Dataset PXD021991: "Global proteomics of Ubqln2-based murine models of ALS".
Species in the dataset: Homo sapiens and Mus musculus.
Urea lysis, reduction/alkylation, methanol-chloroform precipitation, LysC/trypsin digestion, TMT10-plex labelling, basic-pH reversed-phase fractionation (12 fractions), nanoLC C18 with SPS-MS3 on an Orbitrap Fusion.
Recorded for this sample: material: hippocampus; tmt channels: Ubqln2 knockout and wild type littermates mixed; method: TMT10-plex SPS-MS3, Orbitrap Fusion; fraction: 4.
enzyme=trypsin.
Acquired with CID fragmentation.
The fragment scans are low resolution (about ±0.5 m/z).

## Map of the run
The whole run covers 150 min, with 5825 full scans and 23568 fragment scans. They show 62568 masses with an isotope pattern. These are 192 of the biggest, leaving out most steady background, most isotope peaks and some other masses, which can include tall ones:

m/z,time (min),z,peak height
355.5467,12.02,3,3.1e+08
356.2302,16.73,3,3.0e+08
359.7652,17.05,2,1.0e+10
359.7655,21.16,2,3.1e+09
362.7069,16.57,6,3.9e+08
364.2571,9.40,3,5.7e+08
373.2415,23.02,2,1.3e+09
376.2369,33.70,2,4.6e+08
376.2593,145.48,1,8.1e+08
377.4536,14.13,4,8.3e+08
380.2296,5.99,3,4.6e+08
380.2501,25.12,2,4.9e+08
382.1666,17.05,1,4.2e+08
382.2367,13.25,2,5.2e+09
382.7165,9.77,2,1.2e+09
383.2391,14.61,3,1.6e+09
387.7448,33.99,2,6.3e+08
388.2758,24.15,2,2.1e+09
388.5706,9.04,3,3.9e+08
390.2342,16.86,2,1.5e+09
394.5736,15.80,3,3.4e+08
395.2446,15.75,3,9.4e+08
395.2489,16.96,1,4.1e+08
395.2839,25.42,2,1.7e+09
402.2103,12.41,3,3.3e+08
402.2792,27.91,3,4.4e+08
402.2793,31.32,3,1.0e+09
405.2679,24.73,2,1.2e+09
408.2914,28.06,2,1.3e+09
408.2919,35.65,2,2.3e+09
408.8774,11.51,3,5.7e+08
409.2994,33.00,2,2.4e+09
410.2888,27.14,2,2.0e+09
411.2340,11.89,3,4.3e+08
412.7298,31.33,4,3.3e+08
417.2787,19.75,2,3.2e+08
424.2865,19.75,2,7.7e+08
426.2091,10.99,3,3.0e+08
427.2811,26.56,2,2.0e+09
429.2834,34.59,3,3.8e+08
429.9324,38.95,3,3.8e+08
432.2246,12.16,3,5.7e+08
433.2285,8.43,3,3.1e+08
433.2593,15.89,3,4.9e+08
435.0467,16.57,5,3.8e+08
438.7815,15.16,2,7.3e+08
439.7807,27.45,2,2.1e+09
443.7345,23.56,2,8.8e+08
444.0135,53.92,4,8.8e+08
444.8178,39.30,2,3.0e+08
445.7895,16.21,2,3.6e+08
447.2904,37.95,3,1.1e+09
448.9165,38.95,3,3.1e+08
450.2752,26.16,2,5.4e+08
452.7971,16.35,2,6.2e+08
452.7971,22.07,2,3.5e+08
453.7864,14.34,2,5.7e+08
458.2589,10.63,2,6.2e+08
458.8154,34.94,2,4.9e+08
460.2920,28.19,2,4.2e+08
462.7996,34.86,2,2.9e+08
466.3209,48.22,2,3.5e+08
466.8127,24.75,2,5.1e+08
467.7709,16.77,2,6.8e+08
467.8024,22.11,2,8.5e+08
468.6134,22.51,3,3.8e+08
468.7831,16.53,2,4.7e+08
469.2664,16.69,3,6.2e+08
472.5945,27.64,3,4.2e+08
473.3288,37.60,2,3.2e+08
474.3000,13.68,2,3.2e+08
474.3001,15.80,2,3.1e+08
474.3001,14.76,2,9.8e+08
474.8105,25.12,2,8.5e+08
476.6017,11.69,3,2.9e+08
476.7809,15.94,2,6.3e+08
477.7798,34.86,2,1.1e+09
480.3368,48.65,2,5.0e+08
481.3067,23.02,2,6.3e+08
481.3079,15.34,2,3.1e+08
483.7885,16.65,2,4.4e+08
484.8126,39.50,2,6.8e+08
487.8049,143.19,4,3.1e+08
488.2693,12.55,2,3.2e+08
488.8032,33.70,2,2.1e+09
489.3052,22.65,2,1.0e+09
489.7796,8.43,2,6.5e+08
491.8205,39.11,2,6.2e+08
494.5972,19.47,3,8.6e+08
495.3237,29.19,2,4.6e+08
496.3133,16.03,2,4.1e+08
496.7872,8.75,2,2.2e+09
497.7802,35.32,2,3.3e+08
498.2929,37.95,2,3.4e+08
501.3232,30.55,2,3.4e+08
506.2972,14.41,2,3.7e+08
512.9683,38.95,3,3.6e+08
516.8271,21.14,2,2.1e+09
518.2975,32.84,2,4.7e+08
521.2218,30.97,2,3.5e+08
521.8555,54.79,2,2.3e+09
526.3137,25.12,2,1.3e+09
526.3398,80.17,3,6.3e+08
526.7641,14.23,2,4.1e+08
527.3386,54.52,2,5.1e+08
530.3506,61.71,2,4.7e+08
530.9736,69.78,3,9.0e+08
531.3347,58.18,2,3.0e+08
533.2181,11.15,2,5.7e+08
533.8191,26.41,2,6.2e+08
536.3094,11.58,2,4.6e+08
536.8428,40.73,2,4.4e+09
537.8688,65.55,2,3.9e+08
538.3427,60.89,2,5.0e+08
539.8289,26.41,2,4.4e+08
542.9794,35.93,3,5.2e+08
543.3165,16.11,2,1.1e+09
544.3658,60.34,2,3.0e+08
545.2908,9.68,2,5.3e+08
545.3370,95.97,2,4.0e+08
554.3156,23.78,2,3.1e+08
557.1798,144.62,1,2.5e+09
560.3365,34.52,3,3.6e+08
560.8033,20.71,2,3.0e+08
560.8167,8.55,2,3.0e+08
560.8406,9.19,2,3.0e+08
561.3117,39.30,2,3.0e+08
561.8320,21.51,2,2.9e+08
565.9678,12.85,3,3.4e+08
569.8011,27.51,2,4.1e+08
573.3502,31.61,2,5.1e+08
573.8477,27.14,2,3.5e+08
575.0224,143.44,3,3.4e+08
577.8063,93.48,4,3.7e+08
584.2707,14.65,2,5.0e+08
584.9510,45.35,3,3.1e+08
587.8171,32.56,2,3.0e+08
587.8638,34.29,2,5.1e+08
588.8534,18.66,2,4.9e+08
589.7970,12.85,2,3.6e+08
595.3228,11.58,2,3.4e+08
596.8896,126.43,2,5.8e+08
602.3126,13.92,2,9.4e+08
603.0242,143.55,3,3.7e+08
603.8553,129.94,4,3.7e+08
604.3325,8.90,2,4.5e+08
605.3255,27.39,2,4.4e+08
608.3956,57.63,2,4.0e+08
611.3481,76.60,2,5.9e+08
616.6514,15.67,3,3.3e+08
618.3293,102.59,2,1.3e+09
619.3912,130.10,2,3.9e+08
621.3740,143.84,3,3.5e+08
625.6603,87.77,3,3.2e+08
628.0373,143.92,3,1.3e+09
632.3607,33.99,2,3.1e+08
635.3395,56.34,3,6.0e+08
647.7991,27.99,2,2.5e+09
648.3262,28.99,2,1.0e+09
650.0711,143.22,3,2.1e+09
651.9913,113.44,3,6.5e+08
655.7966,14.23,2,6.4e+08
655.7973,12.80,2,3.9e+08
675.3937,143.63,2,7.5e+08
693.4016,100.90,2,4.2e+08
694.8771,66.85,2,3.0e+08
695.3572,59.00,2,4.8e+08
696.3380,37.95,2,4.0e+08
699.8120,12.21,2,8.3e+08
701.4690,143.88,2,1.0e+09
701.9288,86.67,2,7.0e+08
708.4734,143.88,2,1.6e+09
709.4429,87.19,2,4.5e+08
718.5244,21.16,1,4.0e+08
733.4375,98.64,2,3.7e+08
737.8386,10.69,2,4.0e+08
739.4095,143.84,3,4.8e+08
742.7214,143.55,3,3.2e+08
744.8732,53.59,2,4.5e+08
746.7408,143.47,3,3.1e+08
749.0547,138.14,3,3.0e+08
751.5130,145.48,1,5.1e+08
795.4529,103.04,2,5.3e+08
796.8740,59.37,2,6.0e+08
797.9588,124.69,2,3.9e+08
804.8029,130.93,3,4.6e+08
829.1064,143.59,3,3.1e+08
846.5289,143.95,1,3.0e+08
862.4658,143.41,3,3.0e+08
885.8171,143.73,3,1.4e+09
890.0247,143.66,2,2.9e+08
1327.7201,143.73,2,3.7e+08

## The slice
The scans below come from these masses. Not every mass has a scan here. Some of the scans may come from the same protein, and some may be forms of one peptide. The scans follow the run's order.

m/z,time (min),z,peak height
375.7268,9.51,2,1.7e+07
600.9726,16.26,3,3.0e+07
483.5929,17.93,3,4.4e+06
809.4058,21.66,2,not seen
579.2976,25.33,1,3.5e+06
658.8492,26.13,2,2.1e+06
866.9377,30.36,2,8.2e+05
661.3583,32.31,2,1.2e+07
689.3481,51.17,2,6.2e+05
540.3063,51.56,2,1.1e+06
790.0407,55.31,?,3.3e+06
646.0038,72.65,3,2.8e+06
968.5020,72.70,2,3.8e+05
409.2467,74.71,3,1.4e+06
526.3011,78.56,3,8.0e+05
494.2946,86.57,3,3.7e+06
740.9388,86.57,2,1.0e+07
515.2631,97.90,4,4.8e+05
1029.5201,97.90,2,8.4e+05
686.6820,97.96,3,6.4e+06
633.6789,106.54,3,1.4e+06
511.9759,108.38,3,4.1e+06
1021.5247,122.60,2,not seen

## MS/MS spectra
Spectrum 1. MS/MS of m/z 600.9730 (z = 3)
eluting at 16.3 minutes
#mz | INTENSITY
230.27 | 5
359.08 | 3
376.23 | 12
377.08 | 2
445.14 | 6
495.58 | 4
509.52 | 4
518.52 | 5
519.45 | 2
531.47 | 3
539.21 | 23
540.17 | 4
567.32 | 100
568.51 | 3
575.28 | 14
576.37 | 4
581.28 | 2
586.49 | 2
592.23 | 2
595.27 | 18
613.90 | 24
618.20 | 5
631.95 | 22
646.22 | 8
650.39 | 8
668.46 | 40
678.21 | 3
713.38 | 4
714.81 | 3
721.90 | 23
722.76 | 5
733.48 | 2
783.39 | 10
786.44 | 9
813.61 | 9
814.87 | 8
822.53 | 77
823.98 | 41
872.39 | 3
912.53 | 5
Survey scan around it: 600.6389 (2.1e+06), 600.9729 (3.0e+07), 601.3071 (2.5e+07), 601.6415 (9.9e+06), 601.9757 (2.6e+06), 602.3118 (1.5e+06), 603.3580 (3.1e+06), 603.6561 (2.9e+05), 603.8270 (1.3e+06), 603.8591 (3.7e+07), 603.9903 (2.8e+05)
Possible identities:
#1 [+229.1629]-ESEASREDEYK[+229.1629] [almost certain, 99%]
Peaks accounted for:
567.32	b8++
668.46	y3+
613.90	y8++
539.21	y2+
721.90	y10++
631.95	b9++
595.27	parent-H2O+++
575.28	b3+
376.23	y1+
783.39	y4+
646.22	b4+
650.39	y3-H2O+
445.14	b6++
912.53	y5+
576.37	b3+ 13C
540.17	y2+ 13C
872.39	b6-NH3+
377.08	y1+ 13C
733.48	b5+

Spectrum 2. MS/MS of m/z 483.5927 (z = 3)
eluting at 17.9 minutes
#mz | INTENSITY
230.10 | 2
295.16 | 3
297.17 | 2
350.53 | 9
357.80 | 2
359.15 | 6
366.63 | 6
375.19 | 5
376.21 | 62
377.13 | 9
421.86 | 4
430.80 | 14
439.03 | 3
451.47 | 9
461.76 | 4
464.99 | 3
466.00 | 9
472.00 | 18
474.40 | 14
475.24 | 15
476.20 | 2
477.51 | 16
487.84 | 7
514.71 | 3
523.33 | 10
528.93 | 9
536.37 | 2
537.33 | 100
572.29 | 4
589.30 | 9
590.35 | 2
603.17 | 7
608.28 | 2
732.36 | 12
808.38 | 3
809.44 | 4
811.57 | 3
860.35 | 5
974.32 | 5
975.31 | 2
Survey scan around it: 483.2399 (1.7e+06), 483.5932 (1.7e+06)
Possible identities:
#1 [+229.1629]-EDEEQNVK[+229.1629] [almost certain, 99%]
Peaks accounted for:
537.33	b7++
376.21	y1+
477.51	parent-H2O+++
475.24	y2+
430.80	b5++
732.36	b4+
589.30	y3+
377.13	y1+ 13C
487.84	b6++
603.17	b3+
366.63	b4++
860.35	b5+
974.32	b6+
572.29	y3-NH3+
295.16	y3++
357.80	b4-H2O++
590.35	y3+ 13C
476.20	y2+ 13C
975.31	b6+ 13C

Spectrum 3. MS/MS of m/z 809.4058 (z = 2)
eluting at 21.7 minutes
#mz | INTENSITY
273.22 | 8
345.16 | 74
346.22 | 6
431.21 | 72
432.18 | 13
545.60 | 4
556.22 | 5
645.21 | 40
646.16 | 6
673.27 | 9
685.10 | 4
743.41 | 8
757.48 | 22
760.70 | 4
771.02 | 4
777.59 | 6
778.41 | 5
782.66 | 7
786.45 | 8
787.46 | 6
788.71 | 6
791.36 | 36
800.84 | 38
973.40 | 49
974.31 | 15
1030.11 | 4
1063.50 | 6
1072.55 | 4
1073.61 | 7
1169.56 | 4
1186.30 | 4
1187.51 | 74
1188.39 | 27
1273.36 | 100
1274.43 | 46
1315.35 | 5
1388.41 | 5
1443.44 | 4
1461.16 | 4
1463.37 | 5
Possible identities:
#1 [+229.1629]-N[+0.9840]SLQQGDVDGAQR [almost certain, 99%]
Peaks accounted for:
1273.36	y12+
1187.51	b9+
345.16	b1+
431.21	y4+
973.40	b7+
1274.43	y12+ 13C
645.21	y6+
1188.39	b9+ 13C
974.31	b7+ 13C
432.18	b2+
673.27	b4+
743.41	y7-NH3+
646.16	y6+ 13C
1072.55	b8+

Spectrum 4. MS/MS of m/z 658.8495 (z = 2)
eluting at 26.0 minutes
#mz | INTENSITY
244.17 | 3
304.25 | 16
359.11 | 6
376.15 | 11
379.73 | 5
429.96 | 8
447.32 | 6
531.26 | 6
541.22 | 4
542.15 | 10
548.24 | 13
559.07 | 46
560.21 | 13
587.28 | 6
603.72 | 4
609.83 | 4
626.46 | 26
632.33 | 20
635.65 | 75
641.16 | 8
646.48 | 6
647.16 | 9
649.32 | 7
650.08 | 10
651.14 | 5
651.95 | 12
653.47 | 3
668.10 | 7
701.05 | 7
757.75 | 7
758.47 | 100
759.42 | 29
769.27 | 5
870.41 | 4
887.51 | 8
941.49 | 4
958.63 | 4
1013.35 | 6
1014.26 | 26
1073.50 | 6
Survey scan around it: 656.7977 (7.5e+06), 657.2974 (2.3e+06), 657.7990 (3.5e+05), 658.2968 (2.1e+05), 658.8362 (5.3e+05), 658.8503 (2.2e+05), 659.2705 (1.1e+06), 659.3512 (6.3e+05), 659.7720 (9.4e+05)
Possible identities:
#1 NEDAEPITAK[+229.1629] [almost certain, 99%]
Peaks accounted for:
758.47	y5+
559.07	b5+
759.42	y5+ 13C
560.21	b5+ 13C
548.24	y3+
376.15	y1+
650.08	parent-H2O++
542.15	b5-NH3+
887.51	y6+
429.96	b4+
1073.50	y8+
447.32	y2+
531.26	y3-NH3+
769.27	b7+
379.73	y5++
941.49	y7-NH3+
541.22	b5-H2O+

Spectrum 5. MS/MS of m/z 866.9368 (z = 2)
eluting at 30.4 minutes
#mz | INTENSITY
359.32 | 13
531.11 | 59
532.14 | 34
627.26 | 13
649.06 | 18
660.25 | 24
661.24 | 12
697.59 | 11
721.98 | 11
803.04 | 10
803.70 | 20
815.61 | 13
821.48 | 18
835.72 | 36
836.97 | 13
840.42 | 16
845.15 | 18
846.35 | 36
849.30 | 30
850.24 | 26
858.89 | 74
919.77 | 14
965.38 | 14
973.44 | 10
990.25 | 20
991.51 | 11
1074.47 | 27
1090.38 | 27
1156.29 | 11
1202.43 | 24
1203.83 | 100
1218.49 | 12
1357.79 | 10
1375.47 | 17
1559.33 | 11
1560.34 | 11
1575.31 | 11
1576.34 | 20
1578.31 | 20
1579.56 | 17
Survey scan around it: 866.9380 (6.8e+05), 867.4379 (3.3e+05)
Possible identities:
#1 [+229.1629]-EGDESTAAVQGNGLR [highly likely, 90%]
Peaks accounted for:
858.89	parent-NH3++
531.11	b3+
660.25	b4+
1202.43	y12+
990.25	b8+
359.32	b1+
627.26	y6-NH3+
661.24	b4+ 13C

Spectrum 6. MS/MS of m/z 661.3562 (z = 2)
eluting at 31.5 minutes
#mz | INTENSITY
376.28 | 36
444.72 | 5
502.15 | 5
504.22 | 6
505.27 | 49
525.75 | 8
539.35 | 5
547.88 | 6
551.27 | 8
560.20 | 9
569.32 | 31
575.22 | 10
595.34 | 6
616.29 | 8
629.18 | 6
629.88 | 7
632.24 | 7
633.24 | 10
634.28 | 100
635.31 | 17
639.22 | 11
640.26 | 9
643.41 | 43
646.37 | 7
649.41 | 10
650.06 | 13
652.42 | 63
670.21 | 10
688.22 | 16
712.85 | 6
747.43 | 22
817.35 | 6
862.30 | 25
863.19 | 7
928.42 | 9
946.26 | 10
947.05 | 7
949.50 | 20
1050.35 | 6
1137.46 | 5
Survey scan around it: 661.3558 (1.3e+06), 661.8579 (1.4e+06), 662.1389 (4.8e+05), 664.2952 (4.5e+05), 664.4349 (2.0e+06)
Possible identities:
#1 LASTSDIEEK[+229.1629] [almost certain, 99%]
Peaks accounted for:
634.28	y3+
652.42	parent-H2O++
505.27	y2+
376.28	y1+
569.32	y8++
862.30	y5+
747.43	y4+
949.50	y6+
635.31	y3+ 13C
688.22	b7+
946.26	b9+
670.21	b7-H2O+
575.22	b6+
928.42	b9-H2O+
560.20	y8-H2O++
525.75	y7++
616.29	y3-H2O+
863.19	y5+ 13C
817.35	b8+
1137.46	y8+

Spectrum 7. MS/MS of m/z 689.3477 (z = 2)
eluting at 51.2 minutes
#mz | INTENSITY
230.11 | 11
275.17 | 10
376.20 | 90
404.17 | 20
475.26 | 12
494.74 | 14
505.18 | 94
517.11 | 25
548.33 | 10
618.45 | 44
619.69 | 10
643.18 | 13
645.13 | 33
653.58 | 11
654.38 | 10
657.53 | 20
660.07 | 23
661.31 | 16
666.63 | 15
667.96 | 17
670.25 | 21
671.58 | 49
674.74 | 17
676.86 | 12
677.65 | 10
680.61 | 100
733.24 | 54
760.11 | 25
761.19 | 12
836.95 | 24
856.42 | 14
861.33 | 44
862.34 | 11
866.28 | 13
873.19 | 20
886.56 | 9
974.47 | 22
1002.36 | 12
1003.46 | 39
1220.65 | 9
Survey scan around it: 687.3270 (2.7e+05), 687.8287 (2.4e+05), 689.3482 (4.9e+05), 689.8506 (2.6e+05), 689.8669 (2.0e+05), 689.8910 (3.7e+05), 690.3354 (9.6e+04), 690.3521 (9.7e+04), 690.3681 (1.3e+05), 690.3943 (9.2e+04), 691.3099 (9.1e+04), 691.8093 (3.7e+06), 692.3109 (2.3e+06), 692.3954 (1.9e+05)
Possible identities:
#1 C[+57.0215]NELQDIEK[+229.1629] [almost certain, 99%]
Peaks accounted for:
680.61	parent-H2O++
505.18	y2+
376.20	y1+
733.24	y4+
618.45	y3+
861.33	y5+
645.13	b5+
517.11	b4+
760.11	b6+
974.47	y6+
404.17	b3+
873.19	b7+
1002.36	b8+
761.19	b6+ 13C
862.34	y5+ 13C
275.17	b2+

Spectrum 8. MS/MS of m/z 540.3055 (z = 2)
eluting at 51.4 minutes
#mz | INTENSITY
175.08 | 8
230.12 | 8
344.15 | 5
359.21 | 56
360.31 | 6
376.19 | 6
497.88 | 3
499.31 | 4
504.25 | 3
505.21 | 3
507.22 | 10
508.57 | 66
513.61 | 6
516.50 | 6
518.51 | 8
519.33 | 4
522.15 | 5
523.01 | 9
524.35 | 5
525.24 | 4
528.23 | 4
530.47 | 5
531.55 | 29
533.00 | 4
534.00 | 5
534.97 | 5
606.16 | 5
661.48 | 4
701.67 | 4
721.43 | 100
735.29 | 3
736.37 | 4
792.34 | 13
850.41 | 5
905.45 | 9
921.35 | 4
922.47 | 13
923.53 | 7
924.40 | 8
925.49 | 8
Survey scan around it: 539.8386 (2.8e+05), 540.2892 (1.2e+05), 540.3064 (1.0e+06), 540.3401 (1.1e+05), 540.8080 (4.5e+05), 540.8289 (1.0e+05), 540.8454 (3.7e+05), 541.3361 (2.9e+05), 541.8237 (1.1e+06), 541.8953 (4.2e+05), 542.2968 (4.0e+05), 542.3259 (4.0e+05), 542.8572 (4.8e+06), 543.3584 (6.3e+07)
Possible identities:
#1 [+229.1629]-NYVDALR [almost certain, 98%]
Peaks accounted for:
721.43	b4+
359.21	y3+
531.55	parent-H2O++
792.34	b5+
507.22	b2+
905.45	b6+
175.08	y1+
360.31	y3+ 13C
344.15	b1+
606.16	b3+
736.37	y6+

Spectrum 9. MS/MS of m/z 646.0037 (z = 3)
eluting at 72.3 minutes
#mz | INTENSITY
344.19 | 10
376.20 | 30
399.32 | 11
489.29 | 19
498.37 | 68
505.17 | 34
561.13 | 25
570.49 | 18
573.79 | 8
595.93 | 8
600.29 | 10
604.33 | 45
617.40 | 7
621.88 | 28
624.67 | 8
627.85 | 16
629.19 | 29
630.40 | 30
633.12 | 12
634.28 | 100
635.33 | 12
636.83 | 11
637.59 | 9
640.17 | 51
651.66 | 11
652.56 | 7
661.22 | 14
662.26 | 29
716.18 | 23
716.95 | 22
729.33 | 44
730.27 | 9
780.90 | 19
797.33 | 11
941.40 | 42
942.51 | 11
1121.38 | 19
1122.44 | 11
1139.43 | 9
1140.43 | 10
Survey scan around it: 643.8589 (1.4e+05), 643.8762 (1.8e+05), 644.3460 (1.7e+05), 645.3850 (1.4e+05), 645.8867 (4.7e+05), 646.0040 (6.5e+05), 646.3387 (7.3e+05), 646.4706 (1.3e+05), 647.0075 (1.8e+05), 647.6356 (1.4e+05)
Possible identities:
#1 [+229.1629]-EIQEPDPTYEEK[+229.1629] [almost certain, 99%]
Peaks accounted for:
634.28	y3+
498.37	y6++
640.17	parent-H2O+++
604.33	y8++
729.33	b4+
941.40	b6+
505.17	y2+
376.20	y1+
716.18	b10++
489.29	y6-H2O++
570.49	b8++
635.33	y3+ 13C
651.66	b9++
399.32	y4++
797.33	y4+
942.51	b6+ 13C
600.29	b3+
1139.43	b8+
730.27	b4+ 13C
617.40	y3-NH3+

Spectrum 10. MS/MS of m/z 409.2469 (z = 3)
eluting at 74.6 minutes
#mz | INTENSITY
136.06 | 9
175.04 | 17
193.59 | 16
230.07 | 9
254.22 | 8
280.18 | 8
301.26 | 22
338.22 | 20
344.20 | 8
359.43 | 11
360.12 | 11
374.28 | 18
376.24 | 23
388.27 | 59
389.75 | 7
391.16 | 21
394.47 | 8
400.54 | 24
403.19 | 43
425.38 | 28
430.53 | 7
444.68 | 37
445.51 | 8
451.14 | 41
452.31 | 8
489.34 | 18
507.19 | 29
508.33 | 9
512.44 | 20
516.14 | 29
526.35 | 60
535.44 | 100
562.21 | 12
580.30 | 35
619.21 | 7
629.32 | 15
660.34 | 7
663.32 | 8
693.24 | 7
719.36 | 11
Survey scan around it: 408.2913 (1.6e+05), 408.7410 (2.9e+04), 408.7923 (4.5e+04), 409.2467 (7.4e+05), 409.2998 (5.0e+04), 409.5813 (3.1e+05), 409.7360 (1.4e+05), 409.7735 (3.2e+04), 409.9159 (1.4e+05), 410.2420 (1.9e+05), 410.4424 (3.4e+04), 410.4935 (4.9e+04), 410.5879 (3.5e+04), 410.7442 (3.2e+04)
Possible identities:
#1 [+229.1629]-RFIELYR [almost certain, 99%]
Peaks accounted for:
526.35	b6++
388.27	b4++
403.19	parent-H2O+++
451.14	y3+
444.68	b5++
580.30	y4+
338.22	y2+
175.04	y1+
193.59	b1++
629.32	b3-NH3+
136.06	imm. Y
452.31	y3+ 13C
693.24	y5+

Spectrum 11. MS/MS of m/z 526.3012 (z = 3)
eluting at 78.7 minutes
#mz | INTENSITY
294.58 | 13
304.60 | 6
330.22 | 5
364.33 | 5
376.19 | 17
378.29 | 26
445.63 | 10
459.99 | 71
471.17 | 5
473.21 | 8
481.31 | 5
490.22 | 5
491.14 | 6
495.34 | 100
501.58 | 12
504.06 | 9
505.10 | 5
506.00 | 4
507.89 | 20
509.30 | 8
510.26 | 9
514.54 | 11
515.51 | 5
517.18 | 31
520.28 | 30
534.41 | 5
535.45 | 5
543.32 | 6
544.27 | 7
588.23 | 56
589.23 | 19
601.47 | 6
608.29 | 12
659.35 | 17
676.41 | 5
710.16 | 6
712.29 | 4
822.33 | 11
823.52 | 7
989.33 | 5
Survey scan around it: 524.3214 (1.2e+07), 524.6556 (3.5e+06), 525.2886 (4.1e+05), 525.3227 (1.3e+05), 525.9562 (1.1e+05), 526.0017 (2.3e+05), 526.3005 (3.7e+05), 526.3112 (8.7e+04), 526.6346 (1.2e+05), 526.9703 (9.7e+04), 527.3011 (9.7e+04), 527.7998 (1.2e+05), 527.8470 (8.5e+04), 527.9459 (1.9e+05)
Possible identities:
#1 [+229.1629]-LQHFYAPDK[+229.1629] [almost certain, 99%]
Peaks accounted for:
495.34	b6++
459.99	b5++
588.23	y3+
520.28	parent-H2O+++
378.29	b4++
589.23	y3+ 13C
659.35	y4+
376.19	y1+
294.58	y3++
608.29	b3+
822.33	y5+
473.21	y2-H2O+
823.52	y5+ 13C
491.14	y2+
304.60	b3++
601.47	b8++
330.22	y4++
471.17	b2+
989.33	b6+

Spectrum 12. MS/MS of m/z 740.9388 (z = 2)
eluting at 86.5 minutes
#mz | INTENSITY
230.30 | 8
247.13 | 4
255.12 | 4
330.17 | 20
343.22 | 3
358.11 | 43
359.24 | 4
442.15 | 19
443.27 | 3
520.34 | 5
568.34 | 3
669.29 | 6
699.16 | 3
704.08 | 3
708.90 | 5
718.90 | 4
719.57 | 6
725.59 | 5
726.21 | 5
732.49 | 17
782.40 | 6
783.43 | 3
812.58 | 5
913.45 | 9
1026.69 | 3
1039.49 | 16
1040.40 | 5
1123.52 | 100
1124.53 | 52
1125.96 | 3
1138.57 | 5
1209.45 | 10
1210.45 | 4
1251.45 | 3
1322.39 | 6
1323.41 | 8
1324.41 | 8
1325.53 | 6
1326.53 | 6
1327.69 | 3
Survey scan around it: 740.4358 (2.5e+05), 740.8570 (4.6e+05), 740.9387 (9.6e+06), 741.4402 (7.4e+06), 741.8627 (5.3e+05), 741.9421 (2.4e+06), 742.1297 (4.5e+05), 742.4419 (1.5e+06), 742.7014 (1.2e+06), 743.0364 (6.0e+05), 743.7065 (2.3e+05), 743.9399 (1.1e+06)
Possible identities:
#1 [+229.1629]-QPLTIQEVAPR [almost certain, 99%]
Peaks accounted for:
1123.52	y10+
1124.53	y10+ 13C
358.11	b1+
330.17	a1+
442.15	y4+
1039.49	b7+
1209.45	b9+
913.45	y8+
669.29	b4+
782.40	b5+
1040.40	b7+ 13C
1138.57	b8+
255.12	y2-NH3+
359.24	b1+ 13C
1210.45	b9+ 13C
568.34	b3+
699.16	y6+
443.27	y4+ 13C
783.43	b5+ 13C
343.22	y3+

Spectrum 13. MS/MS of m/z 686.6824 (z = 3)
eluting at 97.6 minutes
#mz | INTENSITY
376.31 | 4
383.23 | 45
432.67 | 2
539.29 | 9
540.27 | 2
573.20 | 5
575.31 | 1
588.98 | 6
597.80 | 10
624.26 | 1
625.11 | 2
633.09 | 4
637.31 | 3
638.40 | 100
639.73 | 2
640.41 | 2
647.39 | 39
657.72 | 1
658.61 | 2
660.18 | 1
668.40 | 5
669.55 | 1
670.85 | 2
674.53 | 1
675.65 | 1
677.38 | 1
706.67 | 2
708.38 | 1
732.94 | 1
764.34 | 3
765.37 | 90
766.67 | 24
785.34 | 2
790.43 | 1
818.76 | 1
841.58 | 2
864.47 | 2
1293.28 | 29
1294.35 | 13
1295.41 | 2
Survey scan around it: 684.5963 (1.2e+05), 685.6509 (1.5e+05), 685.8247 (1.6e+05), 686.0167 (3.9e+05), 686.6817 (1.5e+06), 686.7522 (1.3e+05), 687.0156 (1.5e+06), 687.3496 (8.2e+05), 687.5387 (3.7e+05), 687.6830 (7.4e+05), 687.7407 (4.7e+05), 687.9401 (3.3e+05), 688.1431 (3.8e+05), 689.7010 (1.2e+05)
Possible identities:
#1 [+229.1629]-VC[+57.0215]M[+15.9949]DLNDTVPEYK[+229.1629] [almost certain, 99%]
Peaks accounted for:
638.40	b9-H2O++
765.37	y4+
383.23	y4++
647.39	b9++
597.80	y8++ or b8++
539.29	y2+
668.40	y3+
376.31	y1+
540.27	y2+ 13C
669.55	y3+ 13C

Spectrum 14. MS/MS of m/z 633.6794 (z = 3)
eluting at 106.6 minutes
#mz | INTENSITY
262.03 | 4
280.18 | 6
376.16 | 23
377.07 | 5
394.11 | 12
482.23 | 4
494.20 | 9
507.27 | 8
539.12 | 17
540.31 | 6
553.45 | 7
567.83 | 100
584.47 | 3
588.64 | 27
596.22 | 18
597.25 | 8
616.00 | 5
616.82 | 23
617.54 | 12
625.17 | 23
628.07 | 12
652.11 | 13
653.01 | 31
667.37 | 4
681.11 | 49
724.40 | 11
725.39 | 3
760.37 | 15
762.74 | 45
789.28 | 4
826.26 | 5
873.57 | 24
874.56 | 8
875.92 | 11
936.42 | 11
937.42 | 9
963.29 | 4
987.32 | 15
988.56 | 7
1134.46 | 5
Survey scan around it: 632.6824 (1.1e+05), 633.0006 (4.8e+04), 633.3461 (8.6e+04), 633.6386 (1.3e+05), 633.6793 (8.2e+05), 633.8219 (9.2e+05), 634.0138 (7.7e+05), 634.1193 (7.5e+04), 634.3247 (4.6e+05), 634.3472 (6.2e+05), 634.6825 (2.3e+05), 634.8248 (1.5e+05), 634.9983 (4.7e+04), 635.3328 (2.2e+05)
Possible identities:
#1 [+229.1629]-VC[+57.0215]GGSVFPAAGAGYK[+229.1629] [highly likely, 90%]
Peaks accounted for:
681.11	b13++
762.74	b14++
588.64	b10++
376.16	y1+
616.82	b11++
596.22	y3+
539.12	y2+
652.11	b12++
936.42	b7+
724.40	y5+
597.25	y3+ 13C
540.31	y2+ 13C
377.07	y1+ 13C
482.23	y8++
789.28	b6+
667.37	y4+
725.39	y5+ 13C

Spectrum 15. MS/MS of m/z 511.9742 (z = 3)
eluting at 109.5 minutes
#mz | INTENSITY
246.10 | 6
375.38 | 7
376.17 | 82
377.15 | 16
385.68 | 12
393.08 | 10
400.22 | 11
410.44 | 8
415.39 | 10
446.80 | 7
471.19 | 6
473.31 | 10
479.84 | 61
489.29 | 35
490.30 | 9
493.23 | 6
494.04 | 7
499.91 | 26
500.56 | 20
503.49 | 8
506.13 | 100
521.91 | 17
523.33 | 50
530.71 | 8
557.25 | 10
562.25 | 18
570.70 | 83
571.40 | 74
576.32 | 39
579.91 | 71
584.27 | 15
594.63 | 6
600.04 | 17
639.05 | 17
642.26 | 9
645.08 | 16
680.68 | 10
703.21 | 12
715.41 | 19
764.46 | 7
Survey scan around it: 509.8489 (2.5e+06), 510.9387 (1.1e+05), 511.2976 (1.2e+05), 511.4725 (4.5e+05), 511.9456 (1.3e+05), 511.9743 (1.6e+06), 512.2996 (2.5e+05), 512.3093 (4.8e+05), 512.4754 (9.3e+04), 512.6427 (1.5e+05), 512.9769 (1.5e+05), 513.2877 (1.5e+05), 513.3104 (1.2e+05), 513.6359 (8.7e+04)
Possible identities:
#1 [+229.1629]-ALVAMNESLK[+229.1629] [almost certain, 99%]
Peaks accounted for:
506.13	parent-H2O+++
570.70	b9-H2O++
376.17	y1+
579.91	b9++
479.84	b7++
523.33	b8++
576.32	y3+
489.29	y2+
715.41	b5+
377.15	y1+ 13C
584.27	b4+
415.39	b6++
490.30	y2+ 13C
410.44	y5++

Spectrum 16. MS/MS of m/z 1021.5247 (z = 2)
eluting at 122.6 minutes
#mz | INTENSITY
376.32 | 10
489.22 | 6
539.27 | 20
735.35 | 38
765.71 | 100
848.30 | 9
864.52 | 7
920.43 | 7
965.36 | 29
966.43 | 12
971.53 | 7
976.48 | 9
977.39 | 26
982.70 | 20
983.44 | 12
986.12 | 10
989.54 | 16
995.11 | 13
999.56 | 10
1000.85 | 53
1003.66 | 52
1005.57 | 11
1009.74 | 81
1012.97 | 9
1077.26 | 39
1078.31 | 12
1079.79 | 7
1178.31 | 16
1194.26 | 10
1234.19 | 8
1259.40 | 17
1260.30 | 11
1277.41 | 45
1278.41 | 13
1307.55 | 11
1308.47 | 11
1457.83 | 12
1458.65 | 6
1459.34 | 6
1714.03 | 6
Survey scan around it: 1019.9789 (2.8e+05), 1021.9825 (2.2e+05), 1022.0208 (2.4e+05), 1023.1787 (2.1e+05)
Possible identities:
#1 [+229.1629]-VC[+57.0215]MDLNDTVPEYK[+229.1629] [almost certain, 99%]
Peaks accounted for:
1277.41	b9+
1077.26	b7+
735.35	b4+
965.36	y6+
539.27	y2+
1259.40	b9-H2O+
1178.31	b8+
1278.41	b9+ 13C
966.43	y6+ 13C
1078.31	b7+ 13C
1307.55	y9+
1308.47	y9+ 13C
1260.30	b9-H2O+ 13C
376.32	y1+
1194.26	y8+
848.30	b5+
864.52	y5+
489.22	b2+

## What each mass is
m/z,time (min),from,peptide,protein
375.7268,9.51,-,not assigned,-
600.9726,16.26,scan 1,[+229.1629]-ESEASREDEYK[+229.1629],Ppp1r12a
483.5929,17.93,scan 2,[+229.1629]-EDEEQNVK[+229.1629],Ccdc93
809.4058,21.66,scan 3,[+229.1629]-N[+0.9840]SLQQGDVDGAQR,Prrt2
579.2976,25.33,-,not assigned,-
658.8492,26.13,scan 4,NEDAEPITAK[+229.1629],Enah
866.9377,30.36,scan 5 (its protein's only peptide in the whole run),[+229.1629]-EGDESTAAVQGNGLR,Slc13a3 (rests on one peptide)
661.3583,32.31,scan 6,LASTSDIEEK[+229.1629],Ppp1r12a
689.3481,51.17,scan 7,C[+57.0215]NELQDIEK[+229.1629],Smarca5 (or a close relative)
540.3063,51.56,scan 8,[+229.1629]-NYVDALR,Arhgef10
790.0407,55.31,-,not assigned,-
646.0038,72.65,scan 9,[+229.1629]-EIQEPDPTYEEK[+229.1629],Smarca5
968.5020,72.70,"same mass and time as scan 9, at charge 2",[+229.1629]-EIQEPDPTYEEK[+229.1629],Smarca5
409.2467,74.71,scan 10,[+229.1629]-RFIELYR,Ccdc93
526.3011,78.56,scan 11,[+229.1629]-LQHFYAPDK[+229.1629],Arhgef10
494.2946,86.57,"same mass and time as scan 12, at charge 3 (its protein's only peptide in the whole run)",[+229.1629]-QPLTIQEVAPR,Cryzl2 (rests on one peptide)
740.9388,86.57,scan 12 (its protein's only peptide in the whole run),[+229.1629]-QPLTIQEVAPR,Cryzl2 (rests on one peptide)
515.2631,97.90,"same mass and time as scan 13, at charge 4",[+229.1629]-VC[+57.0215]M[+15.9949]DLNDTVPEYK[+229.1629],Gda
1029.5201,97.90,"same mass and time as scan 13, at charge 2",[+229.1629]-VC[+57.0215]M[+15.9949]DLNDTVPEYK[+229.1629],Gda
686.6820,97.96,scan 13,[+229.1629]-VC[+57.0215]M[+15.9949]DLNDTVPEYK[+229.1629],Gda
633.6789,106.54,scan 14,[+229.1629]-VC[+57.0215]GGSVFPAAGAGYK[+229.1629],Inpp1
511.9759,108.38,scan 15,[+229.1629]-ALVAMNESLK[+229.1629],Ccdc93
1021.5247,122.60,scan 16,[+229.1629]-VC[+57.0215]MDLNDTVPEYK[+229.1629],Gda

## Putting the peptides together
- Scans 1 and 6: 2 peptides of Protein phosphatase 1 regulatory subunit 12A (Ppp1r12a, Q9DBR7). These scans cover residues 505-514 and 743-753 of its 1029 residues.
- Scans 2, 10 and 15: 3 peptides of Coiled-coil domain-containing protein 93 (Ccdc93, Q7TQK5). These scans cover residues 19-26, 388-397 and 498-504 of its 629 residues.
- Scans 7 and 9: 2 peptides of SWI/SNF-related matrix-associated actin-dependent regulator of chromatin subfamily A member 5 (Smarca5, Q91ZW3). These scans cover residues 71-82 and 890-898 of its 1051 residues. 1 of the peptides could also come from a close relative.
- Scans 8 and 11: 2 peptides of Rho guanine nucleotide exchange factor 10 (Arhgef10, Q8C033). These scans cover residues 411-417 and 991-999 of its 1345 residues.